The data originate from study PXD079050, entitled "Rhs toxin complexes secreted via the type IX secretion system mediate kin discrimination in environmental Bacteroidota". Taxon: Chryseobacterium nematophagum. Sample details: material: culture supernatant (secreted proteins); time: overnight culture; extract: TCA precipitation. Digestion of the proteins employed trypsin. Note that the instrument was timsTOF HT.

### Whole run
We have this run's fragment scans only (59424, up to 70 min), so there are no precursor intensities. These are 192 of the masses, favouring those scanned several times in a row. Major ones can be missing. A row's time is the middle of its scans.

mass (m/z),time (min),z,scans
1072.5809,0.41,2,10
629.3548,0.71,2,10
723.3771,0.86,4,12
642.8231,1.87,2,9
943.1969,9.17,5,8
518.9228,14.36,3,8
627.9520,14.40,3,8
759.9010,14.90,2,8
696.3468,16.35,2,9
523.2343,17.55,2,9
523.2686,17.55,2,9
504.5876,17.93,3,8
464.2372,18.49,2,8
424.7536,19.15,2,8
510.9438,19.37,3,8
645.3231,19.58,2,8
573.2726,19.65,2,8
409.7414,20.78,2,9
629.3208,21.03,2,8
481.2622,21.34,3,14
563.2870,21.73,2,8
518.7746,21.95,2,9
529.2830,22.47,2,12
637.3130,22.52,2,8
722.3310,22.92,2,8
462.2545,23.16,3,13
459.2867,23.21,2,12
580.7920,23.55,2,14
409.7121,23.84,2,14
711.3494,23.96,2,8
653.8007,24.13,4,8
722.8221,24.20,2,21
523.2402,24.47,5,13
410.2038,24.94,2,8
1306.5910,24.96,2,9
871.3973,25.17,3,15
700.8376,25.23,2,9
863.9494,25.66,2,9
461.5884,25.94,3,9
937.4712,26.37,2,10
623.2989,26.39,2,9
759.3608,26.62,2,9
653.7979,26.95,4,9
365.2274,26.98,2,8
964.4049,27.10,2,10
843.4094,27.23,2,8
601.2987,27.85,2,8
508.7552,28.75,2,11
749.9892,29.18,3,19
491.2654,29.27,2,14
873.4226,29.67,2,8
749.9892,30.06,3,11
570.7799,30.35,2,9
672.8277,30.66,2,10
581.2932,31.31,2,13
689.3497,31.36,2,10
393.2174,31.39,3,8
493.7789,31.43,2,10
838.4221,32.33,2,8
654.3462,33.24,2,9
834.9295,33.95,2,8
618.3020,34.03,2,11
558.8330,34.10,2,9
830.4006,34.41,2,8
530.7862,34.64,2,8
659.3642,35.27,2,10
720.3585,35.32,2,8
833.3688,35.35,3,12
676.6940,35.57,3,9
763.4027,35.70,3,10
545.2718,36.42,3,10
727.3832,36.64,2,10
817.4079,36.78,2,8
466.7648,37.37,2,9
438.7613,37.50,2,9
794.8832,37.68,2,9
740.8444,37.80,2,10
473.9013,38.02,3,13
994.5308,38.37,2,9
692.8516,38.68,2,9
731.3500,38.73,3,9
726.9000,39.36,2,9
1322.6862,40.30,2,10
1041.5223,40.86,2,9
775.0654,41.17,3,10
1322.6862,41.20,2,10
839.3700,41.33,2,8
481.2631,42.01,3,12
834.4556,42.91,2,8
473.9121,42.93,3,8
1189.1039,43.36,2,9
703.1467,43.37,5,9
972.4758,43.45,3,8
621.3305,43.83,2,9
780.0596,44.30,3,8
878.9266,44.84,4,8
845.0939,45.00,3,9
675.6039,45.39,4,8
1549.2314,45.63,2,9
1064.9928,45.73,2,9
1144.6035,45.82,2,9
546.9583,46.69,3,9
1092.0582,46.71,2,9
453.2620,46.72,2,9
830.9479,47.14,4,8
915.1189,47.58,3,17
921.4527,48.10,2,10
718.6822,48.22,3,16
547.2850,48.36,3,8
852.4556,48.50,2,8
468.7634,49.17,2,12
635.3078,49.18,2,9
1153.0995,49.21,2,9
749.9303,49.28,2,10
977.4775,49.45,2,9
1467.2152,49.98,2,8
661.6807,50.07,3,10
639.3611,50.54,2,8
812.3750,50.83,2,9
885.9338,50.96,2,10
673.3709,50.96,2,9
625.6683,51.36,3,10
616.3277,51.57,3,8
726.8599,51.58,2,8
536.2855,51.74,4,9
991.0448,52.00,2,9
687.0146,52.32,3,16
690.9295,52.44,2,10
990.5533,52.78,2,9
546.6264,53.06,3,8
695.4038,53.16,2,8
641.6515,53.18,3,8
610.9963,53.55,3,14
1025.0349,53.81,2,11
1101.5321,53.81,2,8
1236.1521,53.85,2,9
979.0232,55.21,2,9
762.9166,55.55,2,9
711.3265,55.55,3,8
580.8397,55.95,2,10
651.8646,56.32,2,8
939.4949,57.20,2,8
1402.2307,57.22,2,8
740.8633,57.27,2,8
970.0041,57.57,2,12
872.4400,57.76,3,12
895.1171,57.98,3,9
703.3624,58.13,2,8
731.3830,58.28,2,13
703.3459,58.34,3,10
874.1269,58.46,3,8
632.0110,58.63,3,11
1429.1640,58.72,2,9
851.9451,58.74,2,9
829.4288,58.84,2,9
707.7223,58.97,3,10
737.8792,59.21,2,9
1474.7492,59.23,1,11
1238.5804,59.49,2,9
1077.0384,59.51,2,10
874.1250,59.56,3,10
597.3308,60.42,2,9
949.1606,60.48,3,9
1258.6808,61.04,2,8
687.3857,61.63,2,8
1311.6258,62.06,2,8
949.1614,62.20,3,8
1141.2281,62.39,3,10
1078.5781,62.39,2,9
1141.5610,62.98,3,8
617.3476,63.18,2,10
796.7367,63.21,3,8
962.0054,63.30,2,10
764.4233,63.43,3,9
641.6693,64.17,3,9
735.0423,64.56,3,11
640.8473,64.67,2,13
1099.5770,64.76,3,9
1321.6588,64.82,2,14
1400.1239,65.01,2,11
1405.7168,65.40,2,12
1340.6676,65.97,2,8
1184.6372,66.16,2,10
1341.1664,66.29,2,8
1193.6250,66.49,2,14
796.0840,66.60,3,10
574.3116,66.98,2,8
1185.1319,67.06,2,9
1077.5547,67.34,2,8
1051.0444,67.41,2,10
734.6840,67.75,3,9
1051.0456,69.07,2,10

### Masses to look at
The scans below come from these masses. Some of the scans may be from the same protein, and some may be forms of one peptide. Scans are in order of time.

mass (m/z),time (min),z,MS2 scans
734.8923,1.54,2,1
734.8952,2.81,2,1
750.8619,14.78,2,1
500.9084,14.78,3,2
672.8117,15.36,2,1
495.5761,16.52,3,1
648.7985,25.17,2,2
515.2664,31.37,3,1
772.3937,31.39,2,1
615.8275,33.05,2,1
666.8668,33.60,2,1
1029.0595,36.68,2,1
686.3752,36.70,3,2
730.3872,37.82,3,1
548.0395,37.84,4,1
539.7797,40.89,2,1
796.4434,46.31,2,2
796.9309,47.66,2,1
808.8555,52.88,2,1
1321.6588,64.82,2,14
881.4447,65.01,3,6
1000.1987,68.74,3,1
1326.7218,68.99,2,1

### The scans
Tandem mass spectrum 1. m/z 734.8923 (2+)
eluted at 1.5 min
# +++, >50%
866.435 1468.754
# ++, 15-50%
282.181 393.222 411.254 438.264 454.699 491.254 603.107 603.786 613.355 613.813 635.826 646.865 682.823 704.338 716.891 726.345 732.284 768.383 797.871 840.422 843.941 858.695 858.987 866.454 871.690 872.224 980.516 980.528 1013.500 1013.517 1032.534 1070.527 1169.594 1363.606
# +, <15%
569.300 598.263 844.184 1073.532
What each peak is:
ion	m/z
y8	866.44
y11	1169.59
y10	1070.53
b3-H2O	282.18
b5-H2O	438.26
y9	1013.50
Hits: {"VSLVGFGTFSVAER": "very likely"}

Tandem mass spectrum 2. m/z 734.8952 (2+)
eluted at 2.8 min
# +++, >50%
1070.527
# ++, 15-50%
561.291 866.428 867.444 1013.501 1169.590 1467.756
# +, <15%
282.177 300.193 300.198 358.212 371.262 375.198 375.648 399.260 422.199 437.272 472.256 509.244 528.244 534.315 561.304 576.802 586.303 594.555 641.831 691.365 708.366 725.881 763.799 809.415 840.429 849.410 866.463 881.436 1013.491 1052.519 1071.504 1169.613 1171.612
The same precursor as scan 1. Recurring here: scan 1's y8, y9, y10 and y11.
What each peak is:
ion	m/z
y10	1070.53
y8	866.43
y11	1169.59
y9	1013.50
y6	708.37
b3	300.19
b4	399.26
b3-H2O	282.18
y7	809.42
a4	371.26
y10-H2O	1052.52
parent-H2O++	725.88
y3	375.20
y5	561.30
y8-NH3	849.41
y12++	641.83
Hits: {"VSLVGFGTFSVAER": "near certain"}

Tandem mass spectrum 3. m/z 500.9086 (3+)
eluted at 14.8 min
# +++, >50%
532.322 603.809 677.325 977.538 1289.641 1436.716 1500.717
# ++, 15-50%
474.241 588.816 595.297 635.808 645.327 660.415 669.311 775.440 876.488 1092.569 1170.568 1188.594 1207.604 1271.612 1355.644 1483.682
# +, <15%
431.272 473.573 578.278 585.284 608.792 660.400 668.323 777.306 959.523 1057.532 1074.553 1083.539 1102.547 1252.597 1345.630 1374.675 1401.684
What each peak is:
ion	m/z
parent	1500.72
y10++	603.81
y11-CH4SO	1289.64
y11++	677.33
y4	532.32
y8	977.54
y11-CH4SO++	645.33
y5	660.42
y7	876.49
y10-H2O	1188.59
y6	775.44
y9	1092.57
y10-NH3++	595.30
b7-CH4SO	777.31
y8-H2O	959.52
y3	431.27
y9-H2O	1074.55
y11-H2O++	668.32
Hits: {"FM(ox)NDTTDKTQKR": "near certain"}

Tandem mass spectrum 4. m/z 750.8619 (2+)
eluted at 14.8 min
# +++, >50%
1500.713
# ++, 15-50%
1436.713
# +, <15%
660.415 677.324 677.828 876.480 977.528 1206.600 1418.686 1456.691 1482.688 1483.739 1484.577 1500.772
Same neutral mass as scan 3, in a different charge state and at about the same time. The peaks in common include scan 3's y5, y7, y8 and y11++.
What each peak is:
ion	m/z
y10	1206.60
y5	660.42
y11++ M+1	677.83
y11++	677.32
y7	876.48
y8	977.53
Hits: {"FM(ox)NDTTDKTQKR": "very likely"}

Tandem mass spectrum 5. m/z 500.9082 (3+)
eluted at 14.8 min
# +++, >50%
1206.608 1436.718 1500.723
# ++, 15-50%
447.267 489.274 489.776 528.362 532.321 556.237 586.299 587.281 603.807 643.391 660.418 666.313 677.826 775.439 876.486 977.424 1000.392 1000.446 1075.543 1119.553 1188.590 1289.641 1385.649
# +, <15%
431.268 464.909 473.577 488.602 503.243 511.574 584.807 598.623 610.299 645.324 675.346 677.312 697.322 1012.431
Same precursor as scan 3 and at about the same time. Recurring here: that scan's y3, y4, y5, y6, y7, y10++ and y11++.
What each peak is:
ion	m/z
y10	1206.61
y10-H2O	1188.59
y4	532.32
y10++	603.81
y11-CH4SO	1289.64
y9-NH3	1075.54
y8++	489.27
y6	775.44
y5-NH3	643.39
y7	876.49
y5	660.42
y11-CH4SO++	645.32
y11++	677.31
y3	431.27
Hits: {"FM(ox)NDTTDKTQKR": "near certain"}

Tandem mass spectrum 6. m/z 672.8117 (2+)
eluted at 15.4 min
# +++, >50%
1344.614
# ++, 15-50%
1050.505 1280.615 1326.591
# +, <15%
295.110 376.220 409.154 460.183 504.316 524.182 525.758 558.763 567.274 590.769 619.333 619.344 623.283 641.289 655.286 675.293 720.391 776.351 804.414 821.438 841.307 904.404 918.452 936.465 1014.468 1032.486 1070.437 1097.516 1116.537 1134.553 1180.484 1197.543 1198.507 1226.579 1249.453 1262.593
Against scan 5, the neutral mass is about 156.09 Da lighter. Moved by the same mass: that scan's y4 to 376.22 (y3 here), y5 to 504.32 (y4 here), y6 to 619.34 (y5 here), y7 to 720.39 (y6 here), y10 to 1050.51 (y9 here).
What each peak is:
ion	m/z
parent	1344.61
y9	1050.51
y10	1197.54
y7	821.44
y6	720.39
y8	936.47
y4	504.32
y3	376.22
b4	524.18
y5	619.34
b2	295.11
y9++	525.76
y8-H2O	918.45
b10	1198.51
b7	841.31
b4-CH4SO	460.18
y7-NH3	804.41
b3	409.15
Hits: {"FM(ox)NDTTDKTQK": "near certain"}

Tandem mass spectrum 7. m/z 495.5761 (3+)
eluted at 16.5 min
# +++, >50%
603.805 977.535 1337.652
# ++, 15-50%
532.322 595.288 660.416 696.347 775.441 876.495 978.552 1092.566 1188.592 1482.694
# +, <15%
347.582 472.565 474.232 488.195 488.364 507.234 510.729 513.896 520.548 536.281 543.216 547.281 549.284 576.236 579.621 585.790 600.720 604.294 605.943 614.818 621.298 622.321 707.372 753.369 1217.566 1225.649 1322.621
Compared with scan 5, the neutral mass is about 16.00 Da lighter. The peaks in common include that scan's y4, y5, y6, y7 and y10++.
What each peak is:
ion	m/z
y10++	603.81
y11	1337.65
y8	977.54
y10-H2O	1188.59
y9	1092.57
y7	876.50
y6	775.44
y10-NH3++	595.29
y4	532.32
y5	660.42
Hits: {"FMNDTTDKTQKR": "near certain"}

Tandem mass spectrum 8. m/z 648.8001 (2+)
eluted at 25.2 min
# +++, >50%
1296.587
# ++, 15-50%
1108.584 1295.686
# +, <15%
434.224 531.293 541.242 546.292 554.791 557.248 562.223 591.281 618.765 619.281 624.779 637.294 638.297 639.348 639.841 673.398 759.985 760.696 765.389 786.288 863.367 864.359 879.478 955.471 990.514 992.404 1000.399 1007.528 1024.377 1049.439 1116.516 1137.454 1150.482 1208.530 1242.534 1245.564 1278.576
What each peak is:
ion	m/z
parent	1296.59
b6	863.37
y4	434.22
b8	1049.44
b7	992.40
b9	1150.48
Hits: {"FRWEEDEGTK": "very likely"}

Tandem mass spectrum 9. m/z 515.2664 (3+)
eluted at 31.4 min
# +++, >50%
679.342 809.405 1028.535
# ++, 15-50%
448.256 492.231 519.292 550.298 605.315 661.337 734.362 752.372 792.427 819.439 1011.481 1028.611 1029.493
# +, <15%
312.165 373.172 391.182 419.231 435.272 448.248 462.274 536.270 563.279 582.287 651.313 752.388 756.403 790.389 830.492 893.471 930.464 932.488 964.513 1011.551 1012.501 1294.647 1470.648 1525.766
What each peak is:
ion	m/z
y5	679.34
y6	792.43
y4	550.30
b7-H2O	734.36
b7	752.37
y5-H2O	661.34
y7	893.47
y8	964.51
y3	435.27
Hits: {"HAEKNATIEDFIR": "near certain"}
Likely co-fragmented peptide: GYGFITEDK, 2+, precursor 515.25. Ions: y3 391.18, y4 492.23, y5 605.32, y6 752.39, y7 809.41

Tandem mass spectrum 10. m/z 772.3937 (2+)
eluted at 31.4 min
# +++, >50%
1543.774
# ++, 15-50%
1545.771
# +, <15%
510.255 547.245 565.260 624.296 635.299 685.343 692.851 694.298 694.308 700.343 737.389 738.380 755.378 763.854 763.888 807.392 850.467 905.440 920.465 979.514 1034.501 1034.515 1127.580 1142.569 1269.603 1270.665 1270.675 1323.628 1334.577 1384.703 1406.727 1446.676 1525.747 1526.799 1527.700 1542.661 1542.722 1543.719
What each peak is:
ion	m/z
parent-NH3++	763.89
b12++	685.34
y12	1406.73
Hits: {"HAEKNATIEDFIR": "toss-up"}

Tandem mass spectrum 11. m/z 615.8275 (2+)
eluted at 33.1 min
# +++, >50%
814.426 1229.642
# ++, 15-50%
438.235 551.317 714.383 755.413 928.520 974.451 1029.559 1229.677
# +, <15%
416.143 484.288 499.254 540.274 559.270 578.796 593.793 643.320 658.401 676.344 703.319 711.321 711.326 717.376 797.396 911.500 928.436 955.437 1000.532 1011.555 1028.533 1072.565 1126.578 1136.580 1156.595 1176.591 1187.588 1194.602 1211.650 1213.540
What each peak is:
ion	m/z
y7	928.52
y5	714.38
y8	1029.56
y4	551.32
y3	438.24
y8-H2O	1011.56
b5-H2O	499.25
y7-NH3	911.50
Hits: {"NSTLTYLYQK": "near certain"}

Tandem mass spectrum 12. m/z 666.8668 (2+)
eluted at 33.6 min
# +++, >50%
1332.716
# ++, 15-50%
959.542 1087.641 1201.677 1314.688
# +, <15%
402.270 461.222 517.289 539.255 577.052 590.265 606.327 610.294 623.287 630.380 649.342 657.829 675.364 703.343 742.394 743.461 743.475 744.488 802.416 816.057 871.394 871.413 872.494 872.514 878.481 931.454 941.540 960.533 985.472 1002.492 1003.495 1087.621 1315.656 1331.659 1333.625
What each peak is:
ion	m/z
parent	1332.72
y10	1087.64
y9	959.54
y11	1201.68
y8	872.51
y6	630.38
y7	743.46
b6	703.34
y5	517.29
b9 M+1	1003.50
y9-H2O	941.54
b9	1002.49
y4	402.27
b4	461.22
b9-NH3	985.47
b8	931.45
b5	590.27
Hits: {"MNKSELIDAIAK": "near certain"}

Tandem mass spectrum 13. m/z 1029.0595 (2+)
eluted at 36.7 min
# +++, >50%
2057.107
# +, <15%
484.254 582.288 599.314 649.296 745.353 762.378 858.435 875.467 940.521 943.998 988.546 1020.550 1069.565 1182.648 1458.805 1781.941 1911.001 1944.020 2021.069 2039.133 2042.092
What each peak is:
ion	m/z
parent	2057.11
y10	1182.65
y9	1069.57
b17	1911.00
b7	762.38
parent-NH3++	1020.55
b6-NH3	582.29
b6	599.31
y4	484.25
b7-NH3	745.35
y8	940.52
b8	875.47
b16	1781.94
b9	988.55
b8-NH3	858.44
y16++	944.00
y12	1458.81
y17	1944.02
Hits: {"LGNSNIYIIELTNKHAEK": "near certain"}

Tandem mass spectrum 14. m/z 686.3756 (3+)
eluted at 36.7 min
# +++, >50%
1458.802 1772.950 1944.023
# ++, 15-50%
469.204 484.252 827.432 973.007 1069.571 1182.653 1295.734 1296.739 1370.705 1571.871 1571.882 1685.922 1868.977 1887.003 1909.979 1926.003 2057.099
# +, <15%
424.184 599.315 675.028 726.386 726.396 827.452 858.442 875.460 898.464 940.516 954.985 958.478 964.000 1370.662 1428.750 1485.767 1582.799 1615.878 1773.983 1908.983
The same neutral mass as scan 13, in a different charge state and at about the same time. Recurring here: scan 13's b6, b8, y4, y8, y9, y10, y12 and y17.
What each peak is:
ion	m/z
y17	1944.02
y12	1458.80
y15	1772.95
y16	1887.00
y17-H2O	1926.00
y14	1685.92
parent	2057.10
y16-H2O	1868.98
y11 M+1	1296.74
y9	1069.57
y10	1182.65
y13	1571.88
y11	1295.73
y7	827.43
y4	484.25
b5-NH3	469.20
y17-NH3++	964.00
y8	940.52
b8-NH3	858.44
b13-NH3	1428.75
b6	599.32
b8	875.46
y6	726.39
Hits: {"LGNSNIYIIELTNKHAEK": "near certain"}

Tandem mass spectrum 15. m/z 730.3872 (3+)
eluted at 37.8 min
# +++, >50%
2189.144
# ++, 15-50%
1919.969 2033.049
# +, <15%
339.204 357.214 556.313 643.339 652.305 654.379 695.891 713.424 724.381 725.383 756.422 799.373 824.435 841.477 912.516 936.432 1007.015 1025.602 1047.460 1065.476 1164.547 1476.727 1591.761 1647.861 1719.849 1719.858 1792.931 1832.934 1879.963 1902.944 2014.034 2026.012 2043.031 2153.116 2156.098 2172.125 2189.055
What each peak is:
ion	m/z
parent	2189.14
y17	2033.05
y16	1919.97
y14	1719.85
y7	936.43
y8	1065.48
y9	1164.55
y13	1591.76
y6	799.37
b9	912.52
y15	1832.93
b17	1879.96
y5	652.31
b4	357.21
b4-H2O	339.20
b7	713.42
y8-H2O	1047.46
b13++	695.89
b8	841.48
b18	2043.03
y16-NH3	1902.94
b10	1025.60
y12	1476.73
b18-NH3	2026.01
parent-H2O+++	724.38
Hits: {"GVLSIKDQAIVEHFNNNYK": "near certain"}

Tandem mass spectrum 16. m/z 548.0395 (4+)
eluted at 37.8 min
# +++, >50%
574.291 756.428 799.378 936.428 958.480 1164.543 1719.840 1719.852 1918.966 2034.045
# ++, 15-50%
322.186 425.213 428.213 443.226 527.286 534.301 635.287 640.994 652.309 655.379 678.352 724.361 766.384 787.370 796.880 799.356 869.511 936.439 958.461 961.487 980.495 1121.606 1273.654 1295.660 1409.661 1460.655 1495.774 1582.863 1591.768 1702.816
The same neutral mass as scan 15, in a different charge state and at about the same time. Recurring here: that scan's y5, y6, y7, y9, y13 and y14.
What each peak is:
ion	m/z
y7	936.43
y6	799.38
y14	1719.84
y9	1164.54
y13	1591.77
y14-NH3	1702.82
y17+++	678.35
y5	652.31
int(DQAI)	428.21
int(KDQA)	443.23
y13-H2O++	787.37
y5-NH3	635.29
Hits: {"GVLSIKDQAIVEHFNNNYK": "very likely"}

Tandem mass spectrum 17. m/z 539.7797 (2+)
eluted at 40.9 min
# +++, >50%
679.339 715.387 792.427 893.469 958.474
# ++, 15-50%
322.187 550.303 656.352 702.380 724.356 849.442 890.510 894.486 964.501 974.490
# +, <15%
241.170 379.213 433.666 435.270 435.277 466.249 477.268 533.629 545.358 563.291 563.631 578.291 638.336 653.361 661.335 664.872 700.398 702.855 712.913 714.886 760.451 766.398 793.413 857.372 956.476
Against scan 9, the neutral mass is about 465.23 Da lighter. The peaks in common include that scan's y3, y4, y5, y6, y7 and y8.
What each peak is:
ion	m/z
y5	679.34
y6	792.43
y7	893.47
y4	550.30
y8	964.50
y5-H2O	661.34
y3	435.27
Hits: {"NATIEDFIR": "near certain"}

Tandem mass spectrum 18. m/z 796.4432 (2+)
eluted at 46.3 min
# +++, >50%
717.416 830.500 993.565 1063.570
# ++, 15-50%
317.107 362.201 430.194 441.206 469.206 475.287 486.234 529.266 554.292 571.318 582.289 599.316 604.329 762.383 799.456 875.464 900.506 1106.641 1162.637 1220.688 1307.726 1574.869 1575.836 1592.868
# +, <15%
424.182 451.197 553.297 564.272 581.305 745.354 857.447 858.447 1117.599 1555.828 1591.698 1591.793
Compared with scan 13, the neutral mass is about 465.23 Da lighter. The peaks in common include that scan's b6, b7 and b8. Shifted by that mass: that scan's y8 to 475.29 (y4 here), y9 to 604.33 (y5 here), y10 to 717.42 (y6 here), y12 to 993.57 (y8 here).
What each peak is:
ion	m/z
y8	993.57
y6	717.42
y7	830.50
b6	599.32
b5-NH3	469.21
b6-NH3	582.29
y9	1106.64
y5	604.33
y10	1220.69
y4	475.29
a6	571.32
b7	762.38
y3	362.20
b5	486.23
y11	1307.73
b8	875.46
b6-H2O	581.31
b7-NH3	745.35
b8-NH3	858.45
b8-H2O	857.45
b10	1117.60
Hits: {"LGNSNIYIIELTNK": "near certain"}
Likely co-fragmented peptide: SNDLVYTPIEEAIK, 2+, precursor 796.42. Ions: b4 430.19, b5 529.27, y7 799.46, y8 900.51, y9 1063.57, y10 1162.64

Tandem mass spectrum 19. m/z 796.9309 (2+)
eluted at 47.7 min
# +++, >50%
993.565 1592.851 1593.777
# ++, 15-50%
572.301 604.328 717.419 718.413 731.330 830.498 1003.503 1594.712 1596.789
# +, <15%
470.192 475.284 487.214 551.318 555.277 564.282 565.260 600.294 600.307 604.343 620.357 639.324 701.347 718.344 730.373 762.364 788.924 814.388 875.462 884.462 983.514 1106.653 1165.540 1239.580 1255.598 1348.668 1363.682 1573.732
Compared with scan 18, the neutral mass is about 0.98 Da heavier. The peaks in common include that scan's y4, y5, y6, y7, y8 and y9. Shifted by that mass: scan 18's b5 to 487.21, b6 to 600.29.
What each peak is:
ion	m/z
parent	1592.85
y8	993.57
y6	717.42
y7	830.50
y5	604.33
a6	572.30
y4	475.28
b5-NH3	470.19
b5	487.21
b6	600.29
y9	1106.65
Hits: {"LGN(deam)SNIYIIELTNK": "likely", "LGNSN(deam)IYIIELTNK": "long shot"}
Localization is not certain.

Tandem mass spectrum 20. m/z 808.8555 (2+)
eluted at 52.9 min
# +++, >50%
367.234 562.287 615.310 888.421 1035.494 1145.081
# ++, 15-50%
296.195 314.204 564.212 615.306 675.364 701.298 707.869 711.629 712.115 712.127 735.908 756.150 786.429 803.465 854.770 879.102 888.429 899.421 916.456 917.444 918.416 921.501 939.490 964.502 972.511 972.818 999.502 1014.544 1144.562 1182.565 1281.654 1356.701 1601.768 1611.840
What each peak is:
ion	m/z
y9	888.42
y10	1035.49
y7	615.31
y11	1182.57
b5-H2O	564.21
Hits: {"GDDFFFSWGGGPAEK": "very likely"}

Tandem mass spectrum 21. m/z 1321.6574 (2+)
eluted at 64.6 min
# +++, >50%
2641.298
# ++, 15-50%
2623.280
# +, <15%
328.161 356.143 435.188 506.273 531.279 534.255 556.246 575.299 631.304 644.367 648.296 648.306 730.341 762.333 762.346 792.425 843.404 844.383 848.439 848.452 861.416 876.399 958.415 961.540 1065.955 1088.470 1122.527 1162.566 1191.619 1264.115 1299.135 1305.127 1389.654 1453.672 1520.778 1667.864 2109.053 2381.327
What each peak is:
ion	m/z
b8	861.42
y6	644.37
b8-NH3	844.38
y8	848.45
y9	961.54
b8-H2O	843.40
y14	1520.78
b5	534.26
b10	1122.53
y19	2109.05
b7	762.35
b6	648.30
y15	1667.86
y11	1191.62
b4	435.19
int(VNN)	328.16
b9-NH3	958.42
y5	531.28
Hits: {"ATFDVNNVNFTDLTELGFLDTPAK": "near certain"}

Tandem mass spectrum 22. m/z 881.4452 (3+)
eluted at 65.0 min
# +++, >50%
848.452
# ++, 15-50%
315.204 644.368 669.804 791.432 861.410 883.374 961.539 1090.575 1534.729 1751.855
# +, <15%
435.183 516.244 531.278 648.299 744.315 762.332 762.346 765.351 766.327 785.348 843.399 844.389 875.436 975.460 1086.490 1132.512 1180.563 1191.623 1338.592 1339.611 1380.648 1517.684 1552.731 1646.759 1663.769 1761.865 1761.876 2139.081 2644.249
The same neutral mass as scan 21, at another charge and at about the same time. The peaks in common include scan 21's b6, b7, b8, y5, y6, y8, y9 and y11.
What each peak is:
ion	m/z
y8	848.45
y7	791.43
b8	861.41
y9	961.54
y3	315.20
y6	644.37
b14-H2O	1534.73
y10	1090.58
b15-H2O	1663.77
y5	531.28
b9	975.46
b4	435.18
b5-H2O	516.24
b6	648.30
b14	1552.73
y11	1191.62
b7	762.35
parent-H2O+++	875.44
b12	1338.59
b8-H2O	843.40
b8-NH3	844.39
Hits: {"ATFDVNNVNFTDLTELGFLDTPAK": "near certain"}

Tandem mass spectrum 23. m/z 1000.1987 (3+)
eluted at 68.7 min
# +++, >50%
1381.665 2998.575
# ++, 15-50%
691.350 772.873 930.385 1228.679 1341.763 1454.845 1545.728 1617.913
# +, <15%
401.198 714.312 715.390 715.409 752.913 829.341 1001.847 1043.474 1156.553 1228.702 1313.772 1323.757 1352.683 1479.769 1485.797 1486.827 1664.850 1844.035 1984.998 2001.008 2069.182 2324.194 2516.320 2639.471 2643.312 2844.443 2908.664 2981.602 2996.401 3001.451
What each peak is:
ion	m/z
y11	1381.67
parent	2998.58
b14	1454.85
b15	1617.91
y12++	772.87
b13	1341.76
b12	1228.68
y7	930.39
y8	1043.47
b19	2069.18
y6	829.34
a13	1313.77
b7	715.39
y5	714.31
b13-H2O	1323.76
y9	1156.55
Hits: {"SDKIASLILTEGLIYPQLLTDYQM(ox)EK": "very likely"}

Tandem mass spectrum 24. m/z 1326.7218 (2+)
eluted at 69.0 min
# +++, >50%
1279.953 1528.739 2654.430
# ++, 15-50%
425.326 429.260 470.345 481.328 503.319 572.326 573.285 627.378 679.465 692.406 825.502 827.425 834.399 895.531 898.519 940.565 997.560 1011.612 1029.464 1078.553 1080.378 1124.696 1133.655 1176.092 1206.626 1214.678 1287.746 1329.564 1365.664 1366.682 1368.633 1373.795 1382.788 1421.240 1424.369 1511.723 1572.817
What each peak is:
ion	m/z
y12	1528.74
y11	1365.66
b9	898.52
b11	1124.70
b10	1011.61
b12	1287.75
y12-NH3	1511.72
Hits: {"IASLILTEGLIYPQLLTDYQMEK": "toss-up"}

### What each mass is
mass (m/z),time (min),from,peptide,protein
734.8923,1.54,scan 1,VSLVGFGTFSVAER,HU family DNA-binding protein (A0A3M7L9K9)
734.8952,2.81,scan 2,VSLVGFGTFSVAER,HU family DNA-binding protein (A0A3M7L9K9)
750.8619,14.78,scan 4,FM(ox)NDTTDKTQKR,Uncharacterized protein (A0A3M7L8M7)
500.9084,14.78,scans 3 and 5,FM(ox)NDTTDKTQKR,Uncharacterized protein (A0A3M7L8M7)
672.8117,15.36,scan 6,FM(ox)NDTTDKTQK,Uncharacterized protein (A0A3M7L8M7)
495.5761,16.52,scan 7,FMNDTTDKTQKR,Uncharacterized protein (A0A3M7L8M7)
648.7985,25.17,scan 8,FRWEEDEGTK,SRPBCC domain-containing protein (A0A3M7TEW5)
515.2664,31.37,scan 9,HAEKNATIEDFIR,Uncharacterized protein (A0A3M7L8M7)
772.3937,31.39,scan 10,HAEKNATIEDFIR (uncertain),"Uncharacterized protein (A0A3M7L8M7), if the peptide is right"
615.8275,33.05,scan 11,NSTLTYLYQK,Uncharacterized protein (A0A3M7L8M7)
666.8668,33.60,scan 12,MNKSELIDAIAK,HU family DNA-binding protein (A0A3M7L9K9)
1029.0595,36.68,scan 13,LGNSNIYIIELTNKHAEK,Uncharacterized protein (A0A3M7L8M7)
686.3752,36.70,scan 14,LGNSNIYIIELTNKHAEK,Uncharacterized protein (A0A3M7L8M7)
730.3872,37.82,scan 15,GVLSIKDQAIVEHFNNNYK,Uncharacterized protein (A0A3M7L8M7)
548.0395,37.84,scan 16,GVLSIKDQAIVEHFNNNYK,Uncharacterized protein (A0A3M7L8M7)
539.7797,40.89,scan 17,NATIEDFIR,Uncharacterized protein (A0A3M7L8M7)
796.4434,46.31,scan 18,LGNSNIYIIELTNK,Uncharacterized protein (A0A3M7L8M7)
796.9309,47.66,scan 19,LGN(deam)SNIYIIELTNK (site uncertain),Uncharacterized protein (A0A3M7L8M7)
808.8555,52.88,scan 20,GDDFFFSWGGGPAEK,SRPBCC domain-containing protein (A0A3M7TEW5)
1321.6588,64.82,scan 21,ATFDVNNVNFTDLTELGFLDTPAK,Uncharacterized protein (A0A3M7L8M7)
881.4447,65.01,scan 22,ATFDVNNVNFTDLTELGFLDTPAK,Uncharacterized protein (A0A3M7L8M7)
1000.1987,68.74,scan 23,SDKIASLILTEGLIYPQLLTDYQM(ox)EK,Uncharacterized protein (A0A3M7L8M7)
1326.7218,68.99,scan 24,IASLILTEGLIYPQLLTDYQMEK (uncertain),"Uncharacterized protein (A0A3M7L8M7), if the peptide is right"

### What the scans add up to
- Scans 1, 2 and 12: 2 peptides of HU family DNA-binding protein (D1631_06595, A0A3M7L9K9). These scans cover residues 1-12 and 43-56 of its 96 residues.
- Scans 3, 4, 5, 6, 7, 9, 11, 13, 14, 15, 16, 17, 18, 19, 21, 22 and 23: 10 peptides of Uncharacterized protein (D1632_12115, A0A3M7L8M7). These scans cover residues 23-41, 71-108, 118-141 and 154-190 of its 192 residues. Scans 10 and 24 may belong here too.
- Scans 8 and 20: 2 peptides of SRPBCC domain-containing protein (D1631_06570, A0A3M7TEW5). These scans cover residues 41-55 and 69-78 of its 128 residues.